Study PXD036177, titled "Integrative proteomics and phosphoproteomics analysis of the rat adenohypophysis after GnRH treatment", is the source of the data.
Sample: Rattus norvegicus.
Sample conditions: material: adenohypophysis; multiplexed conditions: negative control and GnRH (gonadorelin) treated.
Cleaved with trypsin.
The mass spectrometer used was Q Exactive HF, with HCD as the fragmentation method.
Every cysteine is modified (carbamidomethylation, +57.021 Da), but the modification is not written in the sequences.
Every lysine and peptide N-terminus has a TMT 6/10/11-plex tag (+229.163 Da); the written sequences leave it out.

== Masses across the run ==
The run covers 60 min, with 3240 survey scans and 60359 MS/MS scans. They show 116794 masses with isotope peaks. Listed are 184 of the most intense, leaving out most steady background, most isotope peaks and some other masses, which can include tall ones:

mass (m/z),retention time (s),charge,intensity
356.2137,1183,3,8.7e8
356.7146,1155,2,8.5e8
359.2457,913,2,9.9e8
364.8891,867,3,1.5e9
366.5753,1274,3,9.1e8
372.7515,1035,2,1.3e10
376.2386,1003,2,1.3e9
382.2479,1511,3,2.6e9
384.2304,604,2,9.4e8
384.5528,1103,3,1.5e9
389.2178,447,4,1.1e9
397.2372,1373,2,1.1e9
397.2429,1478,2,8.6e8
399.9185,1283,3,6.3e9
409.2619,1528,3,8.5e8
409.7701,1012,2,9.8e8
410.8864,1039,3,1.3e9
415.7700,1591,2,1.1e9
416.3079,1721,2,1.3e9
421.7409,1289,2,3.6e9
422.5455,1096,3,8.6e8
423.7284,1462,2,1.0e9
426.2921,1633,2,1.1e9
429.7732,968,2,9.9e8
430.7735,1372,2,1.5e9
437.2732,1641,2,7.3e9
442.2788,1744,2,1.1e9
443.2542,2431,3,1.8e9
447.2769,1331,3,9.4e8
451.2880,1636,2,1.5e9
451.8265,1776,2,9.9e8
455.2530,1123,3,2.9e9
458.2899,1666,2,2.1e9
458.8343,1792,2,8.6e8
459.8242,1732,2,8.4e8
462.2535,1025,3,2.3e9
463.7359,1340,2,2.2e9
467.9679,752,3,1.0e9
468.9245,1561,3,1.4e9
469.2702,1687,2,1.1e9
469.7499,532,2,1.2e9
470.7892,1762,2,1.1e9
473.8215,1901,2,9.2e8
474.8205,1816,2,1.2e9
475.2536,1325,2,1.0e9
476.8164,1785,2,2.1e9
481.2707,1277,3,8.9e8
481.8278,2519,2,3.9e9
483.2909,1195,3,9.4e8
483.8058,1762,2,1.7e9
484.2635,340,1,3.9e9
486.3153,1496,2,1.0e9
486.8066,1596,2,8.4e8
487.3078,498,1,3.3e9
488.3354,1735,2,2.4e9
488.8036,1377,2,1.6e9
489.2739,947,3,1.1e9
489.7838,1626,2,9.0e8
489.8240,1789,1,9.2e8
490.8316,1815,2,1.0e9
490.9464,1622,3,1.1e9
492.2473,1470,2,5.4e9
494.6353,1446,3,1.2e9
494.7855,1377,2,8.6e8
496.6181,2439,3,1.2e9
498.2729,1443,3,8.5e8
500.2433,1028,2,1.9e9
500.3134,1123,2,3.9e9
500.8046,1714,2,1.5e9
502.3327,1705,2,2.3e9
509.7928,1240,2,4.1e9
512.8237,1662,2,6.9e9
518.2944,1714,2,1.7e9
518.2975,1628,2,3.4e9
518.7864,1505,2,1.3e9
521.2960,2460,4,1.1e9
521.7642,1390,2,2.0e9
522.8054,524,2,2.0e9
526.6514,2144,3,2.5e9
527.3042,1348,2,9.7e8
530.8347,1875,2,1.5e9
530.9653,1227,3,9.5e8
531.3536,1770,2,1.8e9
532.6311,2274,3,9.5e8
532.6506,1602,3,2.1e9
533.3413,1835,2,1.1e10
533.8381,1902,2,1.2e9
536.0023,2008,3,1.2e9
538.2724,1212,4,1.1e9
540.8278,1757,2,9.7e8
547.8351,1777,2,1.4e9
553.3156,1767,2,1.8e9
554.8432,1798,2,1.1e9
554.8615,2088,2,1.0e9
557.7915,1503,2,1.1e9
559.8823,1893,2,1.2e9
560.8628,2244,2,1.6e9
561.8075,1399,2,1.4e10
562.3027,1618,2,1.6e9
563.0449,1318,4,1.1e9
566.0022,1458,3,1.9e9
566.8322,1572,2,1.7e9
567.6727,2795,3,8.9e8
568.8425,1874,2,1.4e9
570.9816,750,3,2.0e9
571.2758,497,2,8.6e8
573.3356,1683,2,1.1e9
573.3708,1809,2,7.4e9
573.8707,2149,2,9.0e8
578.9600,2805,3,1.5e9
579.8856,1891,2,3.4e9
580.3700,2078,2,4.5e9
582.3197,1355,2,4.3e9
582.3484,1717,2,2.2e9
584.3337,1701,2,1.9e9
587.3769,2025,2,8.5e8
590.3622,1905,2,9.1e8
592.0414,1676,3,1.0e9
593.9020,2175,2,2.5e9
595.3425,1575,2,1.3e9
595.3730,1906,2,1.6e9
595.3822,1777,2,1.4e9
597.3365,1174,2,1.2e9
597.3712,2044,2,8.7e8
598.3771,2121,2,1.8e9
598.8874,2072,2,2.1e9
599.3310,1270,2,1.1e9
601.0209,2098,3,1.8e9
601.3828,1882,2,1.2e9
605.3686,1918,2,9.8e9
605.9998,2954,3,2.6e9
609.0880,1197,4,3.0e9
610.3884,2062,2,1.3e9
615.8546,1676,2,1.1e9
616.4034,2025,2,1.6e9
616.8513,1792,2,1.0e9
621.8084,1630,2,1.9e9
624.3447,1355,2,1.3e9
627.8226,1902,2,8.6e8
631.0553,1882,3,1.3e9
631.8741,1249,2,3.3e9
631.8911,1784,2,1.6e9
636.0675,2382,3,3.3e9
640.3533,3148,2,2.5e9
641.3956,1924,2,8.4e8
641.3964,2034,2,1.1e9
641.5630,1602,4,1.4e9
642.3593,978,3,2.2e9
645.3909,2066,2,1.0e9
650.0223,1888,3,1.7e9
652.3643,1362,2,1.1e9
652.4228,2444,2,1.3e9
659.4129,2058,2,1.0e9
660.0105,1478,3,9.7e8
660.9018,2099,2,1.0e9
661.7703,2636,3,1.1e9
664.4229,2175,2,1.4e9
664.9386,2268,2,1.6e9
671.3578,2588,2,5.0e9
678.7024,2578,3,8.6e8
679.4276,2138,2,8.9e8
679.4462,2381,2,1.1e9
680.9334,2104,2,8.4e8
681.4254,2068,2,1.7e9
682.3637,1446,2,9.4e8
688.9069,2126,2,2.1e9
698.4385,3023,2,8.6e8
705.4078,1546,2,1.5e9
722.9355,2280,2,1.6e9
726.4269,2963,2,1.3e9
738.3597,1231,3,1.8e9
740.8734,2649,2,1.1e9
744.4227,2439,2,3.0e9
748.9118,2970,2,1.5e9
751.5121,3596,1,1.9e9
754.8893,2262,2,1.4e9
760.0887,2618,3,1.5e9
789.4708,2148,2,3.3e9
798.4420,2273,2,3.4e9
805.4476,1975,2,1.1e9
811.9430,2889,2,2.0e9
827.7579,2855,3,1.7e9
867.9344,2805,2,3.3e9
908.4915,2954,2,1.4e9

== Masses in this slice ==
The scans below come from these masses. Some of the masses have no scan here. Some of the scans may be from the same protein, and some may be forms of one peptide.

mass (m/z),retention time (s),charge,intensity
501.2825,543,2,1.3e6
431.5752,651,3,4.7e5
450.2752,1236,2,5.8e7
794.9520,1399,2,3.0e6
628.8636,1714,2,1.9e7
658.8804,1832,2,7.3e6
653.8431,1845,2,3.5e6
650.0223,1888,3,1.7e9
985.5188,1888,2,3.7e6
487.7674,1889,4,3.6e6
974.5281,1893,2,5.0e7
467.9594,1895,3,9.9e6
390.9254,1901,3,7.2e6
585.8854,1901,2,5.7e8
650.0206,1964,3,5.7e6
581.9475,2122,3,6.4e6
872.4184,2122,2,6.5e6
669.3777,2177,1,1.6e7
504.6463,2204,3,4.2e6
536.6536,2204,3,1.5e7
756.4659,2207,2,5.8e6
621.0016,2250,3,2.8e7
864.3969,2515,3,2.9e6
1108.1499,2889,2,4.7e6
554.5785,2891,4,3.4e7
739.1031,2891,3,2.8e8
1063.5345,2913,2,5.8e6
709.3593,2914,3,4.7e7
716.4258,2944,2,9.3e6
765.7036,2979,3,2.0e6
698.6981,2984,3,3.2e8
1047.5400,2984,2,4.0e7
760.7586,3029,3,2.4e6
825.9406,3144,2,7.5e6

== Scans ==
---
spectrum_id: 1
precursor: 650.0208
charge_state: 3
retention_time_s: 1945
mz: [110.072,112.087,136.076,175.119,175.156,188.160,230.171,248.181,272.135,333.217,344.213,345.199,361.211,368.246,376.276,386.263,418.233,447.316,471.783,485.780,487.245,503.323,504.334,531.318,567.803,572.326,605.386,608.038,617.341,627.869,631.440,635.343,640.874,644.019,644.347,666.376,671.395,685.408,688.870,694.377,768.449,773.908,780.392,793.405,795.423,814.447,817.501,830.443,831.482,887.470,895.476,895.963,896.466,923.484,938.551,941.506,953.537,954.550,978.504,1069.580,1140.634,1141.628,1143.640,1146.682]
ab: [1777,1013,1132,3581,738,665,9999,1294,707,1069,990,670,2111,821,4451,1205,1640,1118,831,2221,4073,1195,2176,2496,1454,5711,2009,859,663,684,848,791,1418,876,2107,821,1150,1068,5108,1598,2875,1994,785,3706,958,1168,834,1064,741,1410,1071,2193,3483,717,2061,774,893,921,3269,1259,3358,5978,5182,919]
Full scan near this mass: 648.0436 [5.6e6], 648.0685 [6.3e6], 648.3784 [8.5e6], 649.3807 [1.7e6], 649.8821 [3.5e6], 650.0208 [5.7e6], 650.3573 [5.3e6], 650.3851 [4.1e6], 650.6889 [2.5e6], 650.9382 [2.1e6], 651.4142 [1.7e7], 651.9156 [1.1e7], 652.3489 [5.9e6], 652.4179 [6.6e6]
Ranking:
#1 NLDIERPTYTNLNR - 0.99
Source protein: Tubulin alpha-1A chain (Tuba1a, P68370) (or a close relative)
What each peak is:
mz,ion
112.087,immonium R-NH3
136.076,immonium Y
175.119,y1
230.171,intact tag
272.135,y2-NH3
344.213,b1
485.780,b6(2+)
567.803,y9(2+)
572.326,b3
617.341,y5
644.019,parent-H2O(3+)
644.347,parent-NH3(3+)
685.408,b4
688.870,y11(2+)
773.908,b11(2+)
780.392,y6
814.447,b5
830.443,b12(2+)
887.470,b13(2+)
953.537,b6-NH3
978.504,y8

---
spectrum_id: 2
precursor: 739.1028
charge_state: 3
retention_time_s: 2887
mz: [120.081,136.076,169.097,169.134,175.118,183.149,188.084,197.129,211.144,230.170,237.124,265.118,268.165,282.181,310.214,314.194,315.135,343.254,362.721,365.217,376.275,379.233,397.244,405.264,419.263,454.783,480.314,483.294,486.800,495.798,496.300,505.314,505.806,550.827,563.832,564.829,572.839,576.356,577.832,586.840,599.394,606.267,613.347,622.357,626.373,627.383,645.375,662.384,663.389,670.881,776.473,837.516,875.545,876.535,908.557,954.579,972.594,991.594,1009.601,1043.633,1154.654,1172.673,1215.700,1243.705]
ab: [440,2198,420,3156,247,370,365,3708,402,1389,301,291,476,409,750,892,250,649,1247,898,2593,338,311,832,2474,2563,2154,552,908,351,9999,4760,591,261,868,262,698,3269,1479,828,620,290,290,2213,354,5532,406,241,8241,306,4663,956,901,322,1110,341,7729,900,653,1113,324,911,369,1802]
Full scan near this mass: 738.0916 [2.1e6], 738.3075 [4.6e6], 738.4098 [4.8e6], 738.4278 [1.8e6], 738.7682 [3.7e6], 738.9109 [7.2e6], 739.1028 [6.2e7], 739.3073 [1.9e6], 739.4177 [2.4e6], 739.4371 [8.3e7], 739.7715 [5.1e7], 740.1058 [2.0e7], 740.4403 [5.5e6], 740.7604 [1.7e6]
Ranking:
#1 IHFPLATYAPVISAEK - 0.99
Source protein: Tubulin alpha-1A chain (Tuba1a, P68370) (or a close relative)
What each peak is:
mz,ion
120.081,immonium F
136.076,immonium Y
169.097,internal AP
169.134,internal PV-CO
183.149,internal PL-CO
197.129,internal PV
211.144,internal PL
230.170,intact tag
237.124,internal TY-CO
265.118,internal TY
268.165,internal APV
282.181,internal PLA
310.214,internal PVI
314.194,b3(2+)
343.254,b1
362.721,b4(2+)
376.275,y1
397.244,internal PVIS
419.263,b5(2+)
454.783,b6(2+)
480.314,b2
486.800,y7(2+)
496.300,b7-H2O(2+)
505.314,y2
576.356,y3
577.832,b8-H2O(2+)
586.840,b8(2+)
613.347,b9-H2O(2+)
622.357,b9(2+)
627.383,b3
645.375,y4-H2O
663.389,y4
670.881,b10(2+)
776.473,y5
837.516,b5
875.545,y6
908.557,b6
954.579,y7-H2O
972.594,y7
991.594,b7-H2O
1009.601,b7
1043.633,y8
1154.654,b8-H2O
1172.673,b8
1243.705,b9

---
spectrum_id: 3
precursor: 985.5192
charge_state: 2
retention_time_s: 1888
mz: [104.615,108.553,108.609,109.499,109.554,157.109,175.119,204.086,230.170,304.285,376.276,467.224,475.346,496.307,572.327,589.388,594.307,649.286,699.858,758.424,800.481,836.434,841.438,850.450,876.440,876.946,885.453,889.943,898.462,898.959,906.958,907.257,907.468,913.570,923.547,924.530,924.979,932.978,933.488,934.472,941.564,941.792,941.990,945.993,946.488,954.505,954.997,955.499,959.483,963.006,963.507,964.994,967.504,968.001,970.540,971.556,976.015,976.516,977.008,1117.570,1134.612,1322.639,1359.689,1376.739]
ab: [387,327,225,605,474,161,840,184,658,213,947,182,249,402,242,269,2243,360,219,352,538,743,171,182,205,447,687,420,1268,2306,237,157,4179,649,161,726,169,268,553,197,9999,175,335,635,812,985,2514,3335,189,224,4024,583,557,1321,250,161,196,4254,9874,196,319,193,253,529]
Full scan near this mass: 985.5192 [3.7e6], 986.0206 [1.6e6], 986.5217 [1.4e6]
Ranking: unknown

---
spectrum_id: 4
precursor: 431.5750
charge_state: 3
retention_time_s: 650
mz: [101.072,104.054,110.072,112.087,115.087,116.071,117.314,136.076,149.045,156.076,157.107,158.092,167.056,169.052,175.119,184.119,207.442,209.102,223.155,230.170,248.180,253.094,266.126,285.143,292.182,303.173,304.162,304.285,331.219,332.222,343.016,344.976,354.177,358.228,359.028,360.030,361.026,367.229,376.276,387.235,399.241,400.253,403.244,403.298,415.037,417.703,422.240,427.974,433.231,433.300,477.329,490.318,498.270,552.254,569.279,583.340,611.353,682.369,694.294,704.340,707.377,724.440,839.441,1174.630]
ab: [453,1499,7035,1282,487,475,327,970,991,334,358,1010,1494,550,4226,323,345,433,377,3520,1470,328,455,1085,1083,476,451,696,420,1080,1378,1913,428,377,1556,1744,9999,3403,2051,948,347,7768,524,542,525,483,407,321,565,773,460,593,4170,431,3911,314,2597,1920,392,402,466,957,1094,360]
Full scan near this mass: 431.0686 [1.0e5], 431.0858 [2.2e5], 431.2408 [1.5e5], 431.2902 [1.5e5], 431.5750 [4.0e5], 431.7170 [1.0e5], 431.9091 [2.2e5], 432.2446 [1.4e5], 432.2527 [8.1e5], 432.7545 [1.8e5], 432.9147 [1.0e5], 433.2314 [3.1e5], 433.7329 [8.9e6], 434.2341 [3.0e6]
Ranking:
#1 HMIIHQER - 0.99
Source protein: Zinc finger protein 644 (Zfp644, A0A8I6A0C1)
What each peak is:
mz,ion
101.072,immonium Q
104.054,immonium M
110.072,immonium H
112.087,immonium R-NH3
157.107,y1-H2O
158.092,y1-NH3
175.119,y1
184.119,b1(2+)
230.170,intact tag
285.143,y4(2+)
304.162,y2
367.229,b1
498.270,b2
552.254,y4-NH3
569.279,y4
611.353,b3
682.369,y5
724.440,b4

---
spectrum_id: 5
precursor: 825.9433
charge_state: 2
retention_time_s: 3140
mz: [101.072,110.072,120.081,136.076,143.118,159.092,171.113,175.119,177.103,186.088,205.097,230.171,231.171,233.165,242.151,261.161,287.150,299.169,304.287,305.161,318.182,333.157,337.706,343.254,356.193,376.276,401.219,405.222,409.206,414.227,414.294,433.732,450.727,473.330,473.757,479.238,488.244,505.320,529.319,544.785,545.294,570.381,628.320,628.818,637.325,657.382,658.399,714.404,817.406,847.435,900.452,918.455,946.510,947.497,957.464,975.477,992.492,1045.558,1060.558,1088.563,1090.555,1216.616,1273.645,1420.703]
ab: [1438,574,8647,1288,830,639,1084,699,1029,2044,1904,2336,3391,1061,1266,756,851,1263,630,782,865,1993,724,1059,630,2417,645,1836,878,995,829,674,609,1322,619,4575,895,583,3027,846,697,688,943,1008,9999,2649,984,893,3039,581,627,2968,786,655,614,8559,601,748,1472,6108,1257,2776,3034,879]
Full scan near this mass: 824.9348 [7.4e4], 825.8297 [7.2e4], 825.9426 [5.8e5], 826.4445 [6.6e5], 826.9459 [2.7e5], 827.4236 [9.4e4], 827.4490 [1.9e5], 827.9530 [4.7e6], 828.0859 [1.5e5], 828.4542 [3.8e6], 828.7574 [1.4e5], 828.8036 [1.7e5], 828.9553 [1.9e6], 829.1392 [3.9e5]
Ranking:
#1 LADQCTGLQGFLV - 0.99
Source protein: Tubulin alpha-1A chain (Tuba1a, P68370) (or a close relative)
What each peak is:
mz,ion
101.072,immonium Q
120.081,immonium F
143.118,internal GL-CO
171.113,internal GL
177.103,internal GF-CO
186.088,internal QG
205.097,internal GF
230.171,intact tag
231.171,y2
233.165,internal FL-CO
242.151,internal LQ
261.161,internal FL
318.182,internal GFL
333.157,internal QGF
343.254,b1
356.193,internal GLQG
414.294,b2
529.319,b3
657.382,b4
817.406,b5
900.452,b6-H2O
918.455,b6
957.464,b7-H2O
975.477,b7
1088.563,b8
1216.616,b9
1273.645,b10
1420.703,b11

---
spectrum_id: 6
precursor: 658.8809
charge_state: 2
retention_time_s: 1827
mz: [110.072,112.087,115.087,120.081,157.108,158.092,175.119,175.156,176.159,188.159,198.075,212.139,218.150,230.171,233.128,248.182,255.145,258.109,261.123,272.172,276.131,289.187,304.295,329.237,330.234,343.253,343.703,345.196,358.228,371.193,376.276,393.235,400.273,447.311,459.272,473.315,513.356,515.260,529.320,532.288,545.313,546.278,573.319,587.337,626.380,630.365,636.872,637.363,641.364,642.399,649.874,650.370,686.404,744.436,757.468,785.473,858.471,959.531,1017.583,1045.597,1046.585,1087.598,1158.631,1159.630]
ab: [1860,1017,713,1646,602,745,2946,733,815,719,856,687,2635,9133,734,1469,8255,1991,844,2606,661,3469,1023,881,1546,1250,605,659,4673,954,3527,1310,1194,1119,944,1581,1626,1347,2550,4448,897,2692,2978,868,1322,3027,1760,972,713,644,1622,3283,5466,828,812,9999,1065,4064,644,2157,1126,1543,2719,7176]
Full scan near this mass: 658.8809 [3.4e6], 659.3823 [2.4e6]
Ranking:
#1 QTNLVPYPR - 0.99
Source protein: Tubulin alpha-1A chain (Tuba1a, P68370) (or a close relative)
What each peak is:
mz,ion
112.087,immonium R-NH3
157.108,y1-H2O
158.092,y1-NH3
175.119,y1
230.171,intact tag
233.128,internal PY-CO
255.145,y2-NH3
261.123,internal PY
272.172,y2
330.234,a1
358.228,b1
459.272,b2
515.260,y4-NH3
532.288,y4
573.319,b3
649.874,parent-H2O(2+)
650.370,parent-NH3(2+)
686.404,b4
744.436,y6
785.473,b5
959.531,y8
1045.597,b7

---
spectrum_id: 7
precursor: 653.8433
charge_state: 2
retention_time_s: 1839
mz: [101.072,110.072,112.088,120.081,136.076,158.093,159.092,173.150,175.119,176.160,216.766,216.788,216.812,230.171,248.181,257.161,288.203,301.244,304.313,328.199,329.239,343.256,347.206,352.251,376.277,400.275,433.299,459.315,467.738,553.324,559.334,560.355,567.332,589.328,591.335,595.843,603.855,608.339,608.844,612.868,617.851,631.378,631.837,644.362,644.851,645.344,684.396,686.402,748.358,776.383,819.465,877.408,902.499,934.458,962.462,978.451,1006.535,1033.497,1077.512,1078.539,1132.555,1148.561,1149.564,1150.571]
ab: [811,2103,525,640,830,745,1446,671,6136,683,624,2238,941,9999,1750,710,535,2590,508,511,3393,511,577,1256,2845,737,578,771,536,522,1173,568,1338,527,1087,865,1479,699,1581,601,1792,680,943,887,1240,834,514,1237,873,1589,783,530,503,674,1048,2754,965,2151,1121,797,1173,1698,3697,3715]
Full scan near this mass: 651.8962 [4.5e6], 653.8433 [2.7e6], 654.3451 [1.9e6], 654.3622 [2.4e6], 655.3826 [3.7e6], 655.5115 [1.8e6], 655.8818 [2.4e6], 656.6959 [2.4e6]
Ranking:
#1 VTECGWAVR - 0.99
Source protein: Cyclin-G-associated kinase (Gak, P97874)
What each peak is:
mz,ion
112.088,immonium R-NH3
158.093,y1-NH3
159.092,immonium W
175.119,y1
230.171,intact tag
257.161,y2-NH3
301.244,a1
328.199,y3-NH3
329.239,b1
559.334,b3
748.358,y6
776.383,b5
877.408,y7
962.462,b6
978.451,y8
1033.497,b7

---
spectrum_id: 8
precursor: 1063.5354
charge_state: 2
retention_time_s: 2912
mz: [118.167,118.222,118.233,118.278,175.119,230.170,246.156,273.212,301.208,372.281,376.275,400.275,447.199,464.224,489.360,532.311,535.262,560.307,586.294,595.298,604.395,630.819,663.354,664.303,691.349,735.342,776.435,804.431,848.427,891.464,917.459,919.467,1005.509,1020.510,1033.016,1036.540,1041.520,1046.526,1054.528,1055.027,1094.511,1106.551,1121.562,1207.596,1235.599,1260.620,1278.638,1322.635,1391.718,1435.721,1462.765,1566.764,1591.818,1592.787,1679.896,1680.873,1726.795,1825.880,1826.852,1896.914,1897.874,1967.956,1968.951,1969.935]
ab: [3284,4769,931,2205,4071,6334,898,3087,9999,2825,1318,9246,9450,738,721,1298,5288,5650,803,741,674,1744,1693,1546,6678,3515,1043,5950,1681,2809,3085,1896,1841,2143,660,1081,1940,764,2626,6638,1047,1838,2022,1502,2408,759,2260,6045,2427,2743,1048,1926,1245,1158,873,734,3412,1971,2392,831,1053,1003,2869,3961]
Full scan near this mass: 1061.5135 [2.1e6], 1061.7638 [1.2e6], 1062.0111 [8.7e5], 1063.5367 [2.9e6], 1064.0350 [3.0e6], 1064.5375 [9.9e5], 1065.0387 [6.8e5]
Ranking:
#1 AVCMLSNTTAIAEAW[Dioxidation]AR - 0.90
Source protein: Tubulin alpha-1A chain (Tuba1a, P68370) (or a close relative)
What each peak is:
mz,ion
175.119,y1
230.170,intact tag
246.156,y2
273.212,a1
301.208,b1
372.281,a2
400.275,b2
447.199,y3-NH3
464.224,y3
532.311,a3
535.262,y4
560.307,b3
663.354,a4
664.303,y5
691.349,b4
735.342,y6
776.435,a5
804.431,b5
848.427,y7
891.464,b6
919.467,y8
1005.509,b7
1020.510,y9
1054.528,parent-H2O(2+)
1055.027,parent-NH3(2+)
1106.551,b8
1121.562,y10
1207.596,b9
1235.599,y11
1260.620,b10-H2O
1278.638,b10
1322.635,y12
1391.718,b11
1435.721,y13
1462.765,b12
1566.764,y14
1591.818,b13
1726.795,y15
1825.880,y16

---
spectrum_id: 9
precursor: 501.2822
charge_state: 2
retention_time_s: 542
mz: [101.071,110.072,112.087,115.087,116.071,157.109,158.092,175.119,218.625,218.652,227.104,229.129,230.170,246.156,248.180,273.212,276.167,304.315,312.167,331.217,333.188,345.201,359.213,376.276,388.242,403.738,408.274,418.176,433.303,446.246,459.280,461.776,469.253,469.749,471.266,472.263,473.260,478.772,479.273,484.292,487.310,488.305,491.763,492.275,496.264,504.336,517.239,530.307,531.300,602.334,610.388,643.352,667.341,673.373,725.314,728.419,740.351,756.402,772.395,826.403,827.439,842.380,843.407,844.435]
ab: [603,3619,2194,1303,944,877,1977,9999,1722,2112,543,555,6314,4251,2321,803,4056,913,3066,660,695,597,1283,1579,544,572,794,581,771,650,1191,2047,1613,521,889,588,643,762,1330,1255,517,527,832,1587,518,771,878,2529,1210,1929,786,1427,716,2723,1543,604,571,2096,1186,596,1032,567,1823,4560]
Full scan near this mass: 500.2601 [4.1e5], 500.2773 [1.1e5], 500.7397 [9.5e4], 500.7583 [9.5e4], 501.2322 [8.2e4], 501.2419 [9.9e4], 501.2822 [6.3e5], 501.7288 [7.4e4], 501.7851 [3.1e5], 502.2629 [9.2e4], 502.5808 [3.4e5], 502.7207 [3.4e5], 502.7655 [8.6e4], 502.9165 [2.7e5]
Ranking:
#1 ETAAAPGR - 0.95
Source protein: Microtubule-associated protein 6 (Map6, Q63560)
What each peak is:
mz,ion
112.087,immonium R-NH3
157.109,y1-H2O
158.092,y1-NH3
175.119,y1
230.170,intact tag
312.167,y3-NH3
331.217,a1
359.213,b1
471.266,y5
492.275,parent-H2O(2+)
531.300,b3
602.334,b4
643.352,y7
673.373,b5
827.439,b7

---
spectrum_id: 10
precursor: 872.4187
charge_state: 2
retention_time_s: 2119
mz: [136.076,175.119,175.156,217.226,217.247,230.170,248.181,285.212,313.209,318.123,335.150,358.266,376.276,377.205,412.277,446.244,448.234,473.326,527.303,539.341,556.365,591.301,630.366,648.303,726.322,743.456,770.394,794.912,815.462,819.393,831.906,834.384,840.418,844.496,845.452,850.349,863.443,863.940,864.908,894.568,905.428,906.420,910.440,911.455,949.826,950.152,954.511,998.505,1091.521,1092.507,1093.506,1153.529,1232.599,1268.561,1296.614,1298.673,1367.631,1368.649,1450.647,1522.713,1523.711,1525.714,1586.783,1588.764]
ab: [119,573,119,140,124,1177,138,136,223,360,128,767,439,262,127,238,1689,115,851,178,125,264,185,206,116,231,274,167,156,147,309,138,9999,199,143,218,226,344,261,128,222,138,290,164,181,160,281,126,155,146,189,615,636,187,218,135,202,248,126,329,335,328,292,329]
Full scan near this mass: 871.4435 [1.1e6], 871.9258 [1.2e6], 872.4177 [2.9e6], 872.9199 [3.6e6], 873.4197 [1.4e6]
Ranking:
#1 M[Oxidation]VDNEAIYDICR - 0.99
Source protein: Tubulin alpha-1A chain (Tuba1a, P68370) (or a close relative)
What each peak is:
mz,ion
136.076,immonium Y
175.119,y1
230.170,intact tag
318.123,y2-NH3
335.150,y2
377.205,b1
412.277,b2-CH4SO
448.234,y3
527.303,b3-CH4SO
591.301,b3
726.322,y5
834.384,b5
840.418,parent-CH4SO(2+)
905.428,b6
910.440,y7
954.511,b7-CH4SO
1153.529,y9
1232.599,b9-CH4SO
1268.561,y10
1296.614,b9
1367.631,y11

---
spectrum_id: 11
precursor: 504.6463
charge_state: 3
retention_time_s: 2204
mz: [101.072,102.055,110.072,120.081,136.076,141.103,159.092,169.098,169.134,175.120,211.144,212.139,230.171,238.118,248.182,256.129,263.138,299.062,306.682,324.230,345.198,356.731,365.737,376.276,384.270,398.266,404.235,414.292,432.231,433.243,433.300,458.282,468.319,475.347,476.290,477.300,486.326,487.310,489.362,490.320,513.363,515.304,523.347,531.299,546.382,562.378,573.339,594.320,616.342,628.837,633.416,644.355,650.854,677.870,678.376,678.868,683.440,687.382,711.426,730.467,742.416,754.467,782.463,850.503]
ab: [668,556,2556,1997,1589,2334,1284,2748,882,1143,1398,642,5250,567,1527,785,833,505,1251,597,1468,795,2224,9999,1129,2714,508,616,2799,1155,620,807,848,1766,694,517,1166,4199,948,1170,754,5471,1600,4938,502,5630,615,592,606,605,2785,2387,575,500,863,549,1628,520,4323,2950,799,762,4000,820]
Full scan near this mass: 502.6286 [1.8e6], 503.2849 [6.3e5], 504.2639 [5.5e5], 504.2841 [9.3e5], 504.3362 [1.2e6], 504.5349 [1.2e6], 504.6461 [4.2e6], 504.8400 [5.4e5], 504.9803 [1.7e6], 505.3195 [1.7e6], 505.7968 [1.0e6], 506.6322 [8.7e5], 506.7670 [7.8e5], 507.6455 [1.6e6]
Ranking:
#1 DLGPVAPASVK - 0.99
Source protein: Microtubule-associated protein 6 (Map6, Q63560)
What each peak is:
mz,ion
141.103,internal AP-CO
169.098,internal AP
230.171,intact tag
238.118,internal PAS-H2O
256.129,internal PAS
345.198,b1
356.731,y5-H2O(2+)
365.737,y5(2+)
376.276,y1
458.282,b2
475.347,y2
487.310,a3
515.304,b3
562.378,y3
633.416,y4
711.426,b5
730.467,y5
754.467,a6
782.463,b6

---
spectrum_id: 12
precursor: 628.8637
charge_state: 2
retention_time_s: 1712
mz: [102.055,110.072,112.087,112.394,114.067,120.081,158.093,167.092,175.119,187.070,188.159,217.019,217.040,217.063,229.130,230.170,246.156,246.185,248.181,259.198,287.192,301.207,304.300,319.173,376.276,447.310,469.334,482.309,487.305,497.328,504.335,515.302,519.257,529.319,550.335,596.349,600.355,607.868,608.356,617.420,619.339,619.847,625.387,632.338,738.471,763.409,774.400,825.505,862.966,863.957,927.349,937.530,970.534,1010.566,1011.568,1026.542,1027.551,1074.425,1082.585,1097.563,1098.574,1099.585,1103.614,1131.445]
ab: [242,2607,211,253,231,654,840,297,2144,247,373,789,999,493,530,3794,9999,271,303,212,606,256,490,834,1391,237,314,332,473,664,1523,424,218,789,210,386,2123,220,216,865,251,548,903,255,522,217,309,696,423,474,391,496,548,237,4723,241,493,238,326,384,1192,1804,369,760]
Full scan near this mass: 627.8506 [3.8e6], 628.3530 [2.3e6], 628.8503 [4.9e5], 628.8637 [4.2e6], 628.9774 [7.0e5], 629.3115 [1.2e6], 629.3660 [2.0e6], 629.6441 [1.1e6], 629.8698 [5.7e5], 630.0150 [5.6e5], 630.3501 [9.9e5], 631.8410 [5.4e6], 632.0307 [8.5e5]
Ranking:
#1 GPIQLSADAR - 0.99
Source protein: Microtubule-associated protein 6 (Map6, Q63560)
What each peak is:
mz,ion
112.087,immonium R-NH3
158.093,y1-NH3
175.119,y1
187.070,internal AD
229.130,y2-NH3
230.170,intact tag
246.156,y2
259.198,a1
287.192,b1
469.334,a3
497.328,b3
519.257,y5
608.356,b4-NH3
625.387,b4
632.338,y6
738.471,b5
825.505,b6
970.534,y9
1011.568,b8

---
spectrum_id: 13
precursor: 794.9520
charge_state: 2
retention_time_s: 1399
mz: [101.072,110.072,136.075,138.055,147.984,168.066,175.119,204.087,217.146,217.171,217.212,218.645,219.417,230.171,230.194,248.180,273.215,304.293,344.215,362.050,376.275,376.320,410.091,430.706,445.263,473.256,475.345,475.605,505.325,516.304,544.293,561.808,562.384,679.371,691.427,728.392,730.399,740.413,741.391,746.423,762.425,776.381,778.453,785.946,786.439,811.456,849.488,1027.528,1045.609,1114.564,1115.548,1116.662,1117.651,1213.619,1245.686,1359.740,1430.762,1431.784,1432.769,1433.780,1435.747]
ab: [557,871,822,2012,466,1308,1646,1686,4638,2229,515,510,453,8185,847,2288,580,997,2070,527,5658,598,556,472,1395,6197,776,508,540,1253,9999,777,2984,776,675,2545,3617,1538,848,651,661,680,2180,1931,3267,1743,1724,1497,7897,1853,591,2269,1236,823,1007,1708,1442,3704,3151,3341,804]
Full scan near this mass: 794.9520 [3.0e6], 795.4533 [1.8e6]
Ranking:
#1 NEAPVASESVK - 0.99
Source protein: Microtubule-associated protein 6 (Map6, Q63560)
What each peak is:
mz,ion
230.171,intact tag
344.215,b1
376.275,y1
445.263,a2
473.256,b2
475.345,y2
516.304,a3
544.293,b3
562.384,y3
691.427,y4
740.413,b5
778.453,y5
785.946,parent-H2O(2+)
786.439,parent-NH3(2+)
811.456,b6
849.488,y6
1027.528,b8
1045.609,y8
1114.564,b9
1116.662,y9
1213.619,b10
1245.686,y10

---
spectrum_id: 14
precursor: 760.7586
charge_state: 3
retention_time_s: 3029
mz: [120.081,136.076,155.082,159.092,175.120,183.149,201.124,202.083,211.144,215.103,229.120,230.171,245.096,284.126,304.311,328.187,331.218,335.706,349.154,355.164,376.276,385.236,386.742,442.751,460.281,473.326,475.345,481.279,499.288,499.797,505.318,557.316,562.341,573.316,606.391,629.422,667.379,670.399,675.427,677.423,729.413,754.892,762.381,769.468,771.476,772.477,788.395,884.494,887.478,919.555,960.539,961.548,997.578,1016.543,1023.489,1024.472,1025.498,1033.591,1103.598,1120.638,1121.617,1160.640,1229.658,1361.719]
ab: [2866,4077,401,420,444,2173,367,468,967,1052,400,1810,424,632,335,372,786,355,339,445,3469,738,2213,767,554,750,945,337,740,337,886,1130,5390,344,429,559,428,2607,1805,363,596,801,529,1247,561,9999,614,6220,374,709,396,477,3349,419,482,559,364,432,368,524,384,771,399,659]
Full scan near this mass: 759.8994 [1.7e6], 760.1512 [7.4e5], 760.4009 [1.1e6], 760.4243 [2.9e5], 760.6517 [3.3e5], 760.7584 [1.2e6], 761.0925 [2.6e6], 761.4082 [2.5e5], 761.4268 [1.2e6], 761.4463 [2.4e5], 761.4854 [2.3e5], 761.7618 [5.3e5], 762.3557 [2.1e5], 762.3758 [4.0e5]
Ranking:
#1 TPEIVDLYSNFPIGEK - 0.99
Source protein: Cyclin-G-associated kinase (Gak, P97874)
What each peak is:
mz,ion
120.081,immonium F
136.076,immonium Y
183.149,internal PI-CO
201.124,internal DL-CO
202.083,internal SN
211.144,internal PI
215.103,internal VD
229.120,internal DL
230.171,intact tag
328.187,internal IVD
331.218,b1
376.276,y1
386.742,y5(2+)
460.281,y6(2+)
505.318,y2
557.316,b3
562.341,y3
670.399,b4
675.427,y4
769.468,b5
772.477,y5
884.494,b6
919.555,y6
997.578,b7
1033.591,y7
1103.598,y8-NH3
1160.640,b8
1229.658,b9-H2O
1361.719,b10

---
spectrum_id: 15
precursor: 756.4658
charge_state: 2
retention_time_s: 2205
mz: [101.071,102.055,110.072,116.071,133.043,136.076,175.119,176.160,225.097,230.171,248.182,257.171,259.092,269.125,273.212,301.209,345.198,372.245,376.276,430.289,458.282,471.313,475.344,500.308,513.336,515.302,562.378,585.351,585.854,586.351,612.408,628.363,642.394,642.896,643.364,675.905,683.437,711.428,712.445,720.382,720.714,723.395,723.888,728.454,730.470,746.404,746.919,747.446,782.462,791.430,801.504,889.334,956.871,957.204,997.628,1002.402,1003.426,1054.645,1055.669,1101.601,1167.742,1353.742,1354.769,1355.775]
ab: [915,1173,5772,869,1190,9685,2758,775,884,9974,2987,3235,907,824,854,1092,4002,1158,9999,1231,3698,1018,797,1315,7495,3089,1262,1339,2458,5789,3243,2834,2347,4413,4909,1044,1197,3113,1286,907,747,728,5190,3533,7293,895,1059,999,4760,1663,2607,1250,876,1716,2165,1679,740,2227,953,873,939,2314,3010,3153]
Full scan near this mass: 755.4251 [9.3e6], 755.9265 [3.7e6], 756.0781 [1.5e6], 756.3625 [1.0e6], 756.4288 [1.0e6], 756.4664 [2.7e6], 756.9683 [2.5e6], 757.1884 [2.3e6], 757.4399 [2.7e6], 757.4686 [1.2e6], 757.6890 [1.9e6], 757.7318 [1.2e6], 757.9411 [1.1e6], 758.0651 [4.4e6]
The same neutral mass as scan 11, in a different charge state and at about the same time. The peaks in common include scan 11's b2, b3, b5, b6, y1, y2, y3 and y5.
Ranking:
#1 DLGPVAPASVK - 0.99
Source protein: Microtubule-associated protein 6 (Map6, Q63560)
What each peak is:
mz,ion
230.171,intact tag
345.198,b1
376.276,y1
430.289,a2
458.282,b2
475.344,y2
515.302,b3
562.378,y3
711.428,b5
730.470,y5
782.462,b6
801.504,y6
997.628,y8
1054.645,y9
1167.742,y10

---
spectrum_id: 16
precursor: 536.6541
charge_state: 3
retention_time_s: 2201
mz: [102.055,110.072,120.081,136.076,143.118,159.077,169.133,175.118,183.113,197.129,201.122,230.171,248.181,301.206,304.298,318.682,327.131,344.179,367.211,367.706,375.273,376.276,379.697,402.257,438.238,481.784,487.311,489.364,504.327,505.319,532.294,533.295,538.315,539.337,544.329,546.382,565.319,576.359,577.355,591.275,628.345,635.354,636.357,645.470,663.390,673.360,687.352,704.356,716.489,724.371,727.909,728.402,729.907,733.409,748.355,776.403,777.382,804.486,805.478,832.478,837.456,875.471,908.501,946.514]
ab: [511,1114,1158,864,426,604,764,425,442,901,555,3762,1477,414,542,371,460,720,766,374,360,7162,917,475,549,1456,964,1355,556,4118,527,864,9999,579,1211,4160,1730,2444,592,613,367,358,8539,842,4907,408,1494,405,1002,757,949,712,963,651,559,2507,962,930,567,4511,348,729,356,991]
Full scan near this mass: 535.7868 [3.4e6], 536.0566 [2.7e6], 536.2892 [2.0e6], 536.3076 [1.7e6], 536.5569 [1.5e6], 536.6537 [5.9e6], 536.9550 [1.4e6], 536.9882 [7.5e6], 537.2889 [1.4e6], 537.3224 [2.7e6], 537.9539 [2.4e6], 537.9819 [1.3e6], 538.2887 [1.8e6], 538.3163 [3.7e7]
Against scan 2, this peptide measures about 607.35 Da lighter. The peaks in common include scan 2's y1, y2, y3 and y4. Shifted by that mass: scan 2's b6 to 301.206 (b1 here), b7 to 402.257 (b2 here), b8 to 565.319 (b3 here), b9 to 636.357 (b4 here).
Ranking:
#1 ATYAPVISAEK - 0.99
Source protein: Tubulin alpha-1A chain (Tuba1a, P68370) (or a close relative)
What each peak is:
mz,ion
102.055,immonium E
136.076,immonium Y
230.171,intact tag
301.206,b1
376.276,y1
402.257,b2
487.311,y2-H2O
505.319,y2
565.319,b3
576.359,y3
636.357,b4
663.390,y4
733.409,b5
804.486,a6
832.478,b6

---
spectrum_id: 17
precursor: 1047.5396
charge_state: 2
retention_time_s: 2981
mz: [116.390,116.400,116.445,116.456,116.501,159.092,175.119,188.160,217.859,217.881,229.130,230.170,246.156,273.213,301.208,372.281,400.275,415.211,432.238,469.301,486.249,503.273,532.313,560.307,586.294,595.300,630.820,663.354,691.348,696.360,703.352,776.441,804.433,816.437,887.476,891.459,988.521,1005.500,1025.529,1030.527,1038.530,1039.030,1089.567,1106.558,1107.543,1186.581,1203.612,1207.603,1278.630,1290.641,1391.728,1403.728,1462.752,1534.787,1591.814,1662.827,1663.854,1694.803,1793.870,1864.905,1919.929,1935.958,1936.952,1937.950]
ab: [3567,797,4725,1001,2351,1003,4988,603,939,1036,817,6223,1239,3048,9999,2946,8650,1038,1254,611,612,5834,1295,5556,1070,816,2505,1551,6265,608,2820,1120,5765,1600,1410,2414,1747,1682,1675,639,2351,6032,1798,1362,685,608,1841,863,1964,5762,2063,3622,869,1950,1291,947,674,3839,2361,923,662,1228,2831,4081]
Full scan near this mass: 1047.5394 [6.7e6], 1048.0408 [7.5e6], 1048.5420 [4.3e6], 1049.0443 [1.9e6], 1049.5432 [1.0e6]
Against scan 8, this peptide measures about 31.99 Da lighter. Recurring here: scan 8's b8, b9, b10, b11, b12, b13, y1 and y2. Shifted by that mass: scan 8's y3 to 432.238, y4 to 503.273, y6 to 703.352, y7 to 816.437, y8 to 887.476.
Ranking:
#1 AVCMLSNTTAIAEAWAR - 0.99
Source protein: Tubulin alpha-1A chain (Tuba1a, P68370) (or a close relative)
What each peak is:
mz,ion
159.092,immonium W
175.119,y1
229.130,y2-NH3
230.170,intact tag
246.156,y2
273.213,a1
301.208,b1
372.281,a2
400.275,b2
415.211,y3-NH3
432.238,y3
486.249,y4-NH3
503.273,y4
532.313,a3
560.307,b3
663.354,a4
691.348,b4
703.352,y6
776.441,a5
804.433,b5
816.437,y7
887.476,y8
891.459,b6
988.521,y9
1005.500,b7
1038.530,parent-H2O(2+)
1039.030,parent-NH3(2+)
1089.567,y10
1106.558,b8
1186.581,y11-NH3
1203.612,y11
1207.603,b9
1278.630,b10
1290.641,y12
1391.728,b11
1403.728,y13
1462.752,b12
1534.787,y14
1591.814,b13
1662.827,b14
1694.803,y15
1793.870,y16

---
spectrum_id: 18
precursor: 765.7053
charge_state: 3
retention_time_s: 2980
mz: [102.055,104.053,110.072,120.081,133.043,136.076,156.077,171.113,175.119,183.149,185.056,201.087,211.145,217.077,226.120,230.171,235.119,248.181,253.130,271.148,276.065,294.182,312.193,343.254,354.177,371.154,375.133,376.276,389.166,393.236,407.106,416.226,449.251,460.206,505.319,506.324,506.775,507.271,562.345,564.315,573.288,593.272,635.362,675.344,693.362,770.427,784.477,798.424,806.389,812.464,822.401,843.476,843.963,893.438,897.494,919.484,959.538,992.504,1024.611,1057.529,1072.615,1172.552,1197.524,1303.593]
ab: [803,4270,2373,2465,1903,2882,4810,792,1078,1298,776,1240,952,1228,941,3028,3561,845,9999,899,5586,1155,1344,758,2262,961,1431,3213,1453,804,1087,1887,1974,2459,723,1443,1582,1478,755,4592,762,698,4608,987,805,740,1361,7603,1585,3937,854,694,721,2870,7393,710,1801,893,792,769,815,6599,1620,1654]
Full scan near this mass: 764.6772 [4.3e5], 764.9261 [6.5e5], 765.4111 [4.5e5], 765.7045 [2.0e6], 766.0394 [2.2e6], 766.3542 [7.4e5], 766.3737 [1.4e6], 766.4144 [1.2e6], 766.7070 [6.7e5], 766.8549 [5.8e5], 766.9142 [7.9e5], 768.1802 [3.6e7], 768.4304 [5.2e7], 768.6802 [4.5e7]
Ranking:
#1 YIEYVCDMVAEEPITPH - 0.99
Source protein: Cyclin-G-associated kinase (Gak, P97874)
What each peak is:
mz,ion
102.055,immonium E
104.053,immonium M
110.072,immonium H
133.043,immonium C(cam)
136.076,immonium Y
156.077,y1
171.113,internal VA
183.149,internal PI-CO
201.087,internal AE
211.145,internal PI
230.171,intact tag
235.119,y2-H2O
253.130,y2
276.065,internal CD
294.182,internal PIT-H2O
312.193,internal PIT
354.177,y3
375.133,internal VCD
393.236,b1
407.106,internal CDM
449.251,y4-H2O
564.315,y5
635.362,b3
675.344,y6-H2O
693.362,y6
770.427,a4
798.424,b4
822.401,y7
893.438,y8
897.494,b5
992.504,y9
1057.529,b6
1172.552,b7
1303.593,b8

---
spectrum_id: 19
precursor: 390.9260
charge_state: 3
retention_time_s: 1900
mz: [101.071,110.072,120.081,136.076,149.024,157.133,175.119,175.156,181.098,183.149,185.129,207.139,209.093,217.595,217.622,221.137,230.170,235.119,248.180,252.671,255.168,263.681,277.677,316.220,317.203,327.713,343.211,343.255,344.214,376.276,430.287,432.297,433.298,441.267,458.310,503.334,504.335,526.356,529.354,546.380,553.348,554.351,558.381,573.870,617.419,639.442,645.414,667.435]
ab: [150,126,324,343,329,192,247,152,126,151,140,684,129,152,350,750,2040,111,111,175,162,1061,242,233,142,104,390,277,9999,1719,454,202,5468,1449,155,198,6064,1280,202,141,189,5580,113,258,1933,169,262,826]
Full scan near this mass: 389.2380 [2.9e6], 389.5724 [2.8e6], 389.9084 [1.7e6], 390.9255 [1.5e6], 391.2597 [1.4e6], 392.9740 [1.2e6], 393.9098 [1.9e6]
Ranking:
#1 NPLIAGK - 0.99
Source protein: Small nuclear ribonucleoprotein Sm D2 (Snrpd2, B5DES0)
What each peak is:
mz,ion
157.133,internal IA-CO
185.129,internal IA
230.170,intact tag
252.671,y3(2+)
316.220,a1
344.214,b1
376.276,y1
433.298,y2
441.267,b2
504.335,y3
526.356,a3
554.351,b3
617.419,y4
639.442,a4
667.435,b4

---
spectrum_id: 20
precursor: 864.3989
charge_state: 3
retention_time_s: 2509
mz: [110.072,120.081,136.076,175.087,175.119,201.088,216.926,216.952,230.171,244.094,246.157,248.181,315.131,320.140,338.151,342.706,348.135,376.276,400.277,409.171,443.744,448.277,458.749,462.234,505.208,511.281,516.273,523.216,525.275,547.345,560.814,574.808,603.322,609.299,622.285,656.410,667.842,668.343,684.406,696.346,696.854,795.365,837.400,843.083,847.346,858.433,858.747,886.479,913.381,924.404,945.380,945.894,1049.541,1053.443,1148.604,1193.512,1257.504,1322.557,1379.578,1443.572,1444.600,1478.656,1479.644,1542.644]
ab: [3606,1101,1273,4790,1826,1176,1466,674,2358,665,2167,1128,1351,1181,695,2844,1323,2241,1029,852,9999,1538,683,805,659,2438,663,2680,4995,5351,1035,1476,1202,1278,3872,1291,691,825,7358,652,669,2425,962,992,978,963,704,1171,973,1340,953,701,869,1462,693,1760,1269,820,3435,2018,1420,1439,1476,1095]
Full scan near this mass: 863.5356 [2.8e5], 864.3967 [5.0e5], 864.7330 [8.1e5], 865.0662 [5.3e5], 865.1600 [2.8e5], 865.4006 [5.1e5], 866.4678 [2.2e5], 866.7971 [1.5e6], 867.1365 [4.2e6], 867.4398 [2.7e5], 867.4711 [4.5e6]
Ranking:
#1 AFVHW[Oxidation]YVGEGM[Oxidation]EEGEFSEAR - 0.90
Source protein: Tubulin alpha-1A chain (Tuba1a, P68370) (or a close relative)
What each peak is:
mz,ion
110.072,immonium H
120.081,immonium F
136.076,immonium Y
175.119,y1
201.088,internal EA
230.171,intact tag
244.094,internal GEG
246.157,y2
342.706,b4(2+)
443.744,b5(2+)
448.277,b2
462.234,y4
516.273,b6-H2O(2+)
525.275,b6(2+)
547.345,b3
574.808,b7(2+)
603.322,b8(2+)
609.299,y5
656.410,a4
667.842,b9(2+)
668.343,b9(2+) 13C
684.406,b4
696.346,b10(2+)
795.365,y7
886.479,b5
924.404,y8
945.380,y16-H2O(2+)
1049.541,b6
1053.443,y9
1148.604,b7
1193.512,y11-CH4SO
1257.504,y11
1322.557,y12-CH4SO
1379.578,y13-CH4SO
1443.572,y13
1542.644,y14

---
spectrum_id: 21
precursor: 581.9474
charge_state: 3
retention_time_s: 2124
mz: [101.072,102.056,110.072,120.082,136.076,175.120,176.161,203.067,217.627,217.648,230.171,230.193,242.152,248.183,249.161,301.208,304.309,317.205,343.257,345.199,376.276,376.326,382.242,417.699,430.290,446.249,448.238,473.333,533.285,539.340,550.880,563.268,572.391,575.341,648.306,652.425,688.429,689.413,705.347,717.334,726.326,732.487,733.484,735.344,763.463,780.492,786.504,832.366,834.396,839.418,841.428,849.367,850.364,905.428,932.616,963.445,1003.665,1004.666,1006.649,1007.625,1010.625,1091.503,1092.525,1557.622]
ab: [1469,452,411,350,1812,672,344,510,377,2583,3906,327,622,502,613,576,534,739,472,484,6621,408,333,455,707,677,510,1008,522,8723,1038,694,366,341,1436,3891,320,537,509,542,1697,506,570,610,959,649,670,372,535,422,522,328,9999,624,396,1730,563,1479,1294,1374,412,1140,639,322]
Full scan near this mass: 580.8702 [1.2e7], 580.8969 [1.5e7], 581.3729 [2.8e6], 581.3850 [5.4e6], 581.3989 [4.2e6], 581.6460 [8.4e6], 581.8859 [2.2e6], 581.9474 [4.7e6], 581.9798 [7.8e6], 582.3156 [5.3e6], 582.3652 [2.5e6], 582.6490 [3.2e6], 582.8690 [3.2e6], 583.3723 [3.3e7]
Same neutral mass as scan 10, at another charge and at about the same time. Shared peaks include that scan's b5, b6, y1, y3 and y5.
Ranking:
#1 M[Oxidation]VDNEAIYDICR - 0.90
Source protein: Tubulin alpha-1A chain (Tuba1a, P68370) (or a close relative)
What each peak is:
mz,ion
102.056,immonium E
136.076,immonium Y
175.120,y1
230.171,intact tag
448.238,y3
563.268,y4
705.347,b4
726.326,y5
834.396,b5
839.418,y6
841.428,b6-CH4SO
905.428,b6

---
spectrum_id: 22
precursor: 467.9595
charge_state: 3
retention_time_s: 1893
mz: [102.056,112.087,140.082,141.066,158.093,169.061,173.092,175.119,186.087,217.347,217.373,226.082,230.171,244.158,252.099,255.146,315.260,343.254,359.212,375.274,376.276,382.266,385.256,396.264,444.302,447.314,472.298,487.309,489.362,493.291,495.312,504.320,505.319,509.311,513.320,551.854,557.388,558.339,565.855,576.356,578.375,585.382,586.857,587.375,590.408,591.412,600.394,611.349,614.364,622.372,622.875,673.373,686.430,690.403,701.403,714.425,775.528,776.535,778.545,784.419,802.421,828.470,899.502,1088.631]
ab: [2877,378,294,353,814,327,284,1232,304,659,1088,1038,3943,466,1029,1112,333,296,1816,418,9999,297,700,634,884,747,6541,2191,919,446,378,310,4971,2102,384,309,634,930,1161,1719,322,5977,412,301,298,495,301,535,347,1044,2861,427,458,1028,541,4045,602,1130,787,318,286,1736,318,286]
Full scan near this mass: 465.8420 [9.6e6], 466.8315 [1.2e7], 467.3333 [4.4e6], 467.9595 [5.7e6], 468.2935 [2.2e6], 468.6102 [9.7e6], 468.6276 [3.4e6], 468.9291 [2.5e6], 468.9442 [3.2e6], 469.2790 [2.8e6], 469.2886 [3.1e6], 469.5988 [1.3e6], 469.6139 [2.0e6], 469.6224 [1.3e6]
Ranking:
#1 FGKPELPR - 0.70
#2 something else - 0.30
Source protein: Cyclin-G-associated kinase (Gak, P97874), if the peptide is right
What each peak is:
mz,ion
102.056,immonium E
112.087,immonium R-NH3
158.093,y1-NH3
175.119,y1
230.171,intact tag
255.146,y2-NH3
385.256,y3
396.264,b3(2+)
509.311,b5(2+)
513.320,y7(2+)
565.855,b6(2+)
611.349,y5

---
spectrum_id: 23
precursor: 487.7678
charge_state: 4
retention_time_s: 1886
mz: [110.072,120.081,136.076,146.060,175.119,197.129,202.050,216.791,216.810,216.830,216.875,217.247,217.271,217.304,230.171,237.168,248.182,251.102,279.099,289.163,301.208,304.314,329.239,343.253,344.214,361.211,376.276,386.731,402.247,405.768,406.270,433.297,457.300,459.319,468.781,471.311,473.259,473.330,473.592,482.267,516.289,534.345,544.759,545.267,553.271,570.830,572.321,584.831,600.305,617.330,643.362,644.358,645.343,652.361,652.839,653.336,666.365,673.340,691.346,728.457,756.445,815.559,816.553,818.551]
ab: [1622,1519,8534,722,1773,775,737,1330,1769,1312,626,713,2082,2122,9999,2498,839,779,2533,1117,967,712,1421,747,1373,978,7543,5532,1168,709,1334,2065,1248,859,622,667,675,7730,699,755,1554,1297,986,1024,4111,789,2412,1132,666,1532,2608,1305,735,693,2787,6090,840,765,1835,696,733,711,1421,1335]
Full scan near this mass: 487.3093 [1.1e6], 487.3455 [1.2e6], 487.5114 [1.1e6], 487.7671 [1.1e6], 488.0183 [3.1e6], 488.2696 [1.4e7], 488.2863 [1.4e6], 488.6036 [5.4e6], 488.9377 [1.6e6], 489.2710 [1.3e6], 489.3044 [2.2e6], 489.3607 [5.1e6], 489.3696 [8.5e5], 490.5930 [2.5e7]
Same neutral mass as scan 1, at another charge. Shared peaks include that scan's b1, b3 and y1.
Ranking:
#1 NLDIERPTYTNLNR - 0.99
Source protein: Tubulin alpha-1A chain (Tuba1a, P68370) (or a close relative)
What each peak is:
mz,ion
136.076,immonium Y
175.119,y1
230.171,intact tag
289.163,y2
344.214,b1
402.247,y3
457.300,b2
516.289,y4
572.321,b3
584.831,b8(2+)
600.305,y5-NH3
666.365,b9(2+)

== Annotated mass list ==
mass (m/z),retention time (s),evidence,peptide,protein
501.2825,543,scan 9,ETAAAPGR,Map6
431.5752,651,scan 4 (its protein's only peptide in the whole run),HMIIHQER,Zfp644 (rests on one peptide)
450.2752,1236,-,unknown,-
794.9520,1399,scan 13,NEAPVASESVK,Map6
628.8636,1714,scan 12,GPIQLSADAR,Map6
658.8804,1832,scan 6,QTNLVPYPR,Tuba1a (or a close relative)
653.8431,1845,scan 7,VTECGWAVR,Gak
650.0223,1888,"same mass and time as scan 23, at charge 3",NLDIERPTYTNLNR,Tuba1a (or a close relative)
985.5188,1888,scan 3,unknown,-
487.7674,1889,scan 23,NLDIERPTYTNLNR,Tuba1a (or a close relative)
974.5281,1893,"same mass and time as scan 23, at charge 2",NLDIERPTYTNLNR,Tuba1a (or a close relative)
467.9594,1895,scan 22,FGKPELPR (uncertain),"Gak, if the peptide is right"
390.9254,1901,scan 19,NPLIAGK,Snrpd2
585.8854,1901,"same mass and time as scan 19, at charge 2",NPLIAGK,Snrpd2
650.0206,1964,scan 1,NLDIERPTYTNLNR,Tuba1a (or a close relative)
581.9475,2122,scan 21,M[Oxidation]VDNEAIYDICR,Tuba1a (or a close relative)
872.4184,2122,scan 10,M[Oxidation]VDNEAIYDICR,Tuba1a (or a close relative)
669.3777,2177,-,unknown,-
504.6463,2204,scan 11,DLGPVAPASVK,Map6
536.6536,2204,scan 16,ATYAPVISAEK,Tuba1a (or a close relative)
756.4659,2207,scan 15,DLGPVAPASVK,Map6
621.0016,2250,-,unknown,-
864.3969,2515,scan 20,AFVHW[Oxidation]YVGEGM[Oxidation]EEGEFSEAR,Tuba1a (or a close relative)
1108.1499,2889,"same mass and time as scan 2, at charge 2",IHFPLATYAPVISAEK,Tuba1a (or a close relative)
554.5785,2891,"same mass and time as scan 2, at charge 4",IHFPLATYAPVISAEK,Tuba1a (or a close relative)
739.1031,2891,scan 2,IHFPLATYAPVISAEK,Tuba1a (or a close relative)
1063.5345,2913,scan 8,AVCMLSNTTAIAEAW[Dioxidation]AR,Tuba1a (or a close relative)
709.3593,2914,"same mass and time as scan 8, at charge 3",AVCMLSNTTAIAEAW[Dioxidation]AR,Tuba1a (or a close relative)
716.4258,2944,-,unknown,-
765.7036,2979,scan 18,YIEYVCDMVAEEPITPH,Gak
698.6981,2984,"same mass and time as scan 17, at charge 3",AVCMLSNTTAIAEAWAR,Tuba1a (or a close relative)
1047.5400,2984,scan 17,AVCMLSNTTAIAEAWAR,Tuba1a (or a close relative)
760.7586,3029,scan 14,TPEIVDLYSNFPIGEK,Gak
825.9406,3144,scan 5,LADQCTGLQGFLV,Tuba1a (or a close relative)

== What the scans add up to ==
- Scans 1, 2, 5, 6, 8, 10, 16, 17, 20, 21 and 23: 8 peptides of Tubulin alpha-1A chain (Tuba1a, P68370). These scans cover residues 125-137, 203-214, 216-229, 256-280, 374-390 and 403-422 of its 451 residues. Each could also come from a close relative.
- Scans 7, 14 and 18: 3 peptides of Cyclin-G-associated kinase (Gak, P97874). These scans cover residues 228-243, 467-475 and 553-569 of its 1305 residues. Scan 22 may belong here too.
- Scans 9, 11, 12, 13 and 15: 4 peptides of Microtubule-associated protein 6 (Map6, Q63560). These scans cover residues 90-97, 202-211, 701-711 and 802-812 of its 952 residues.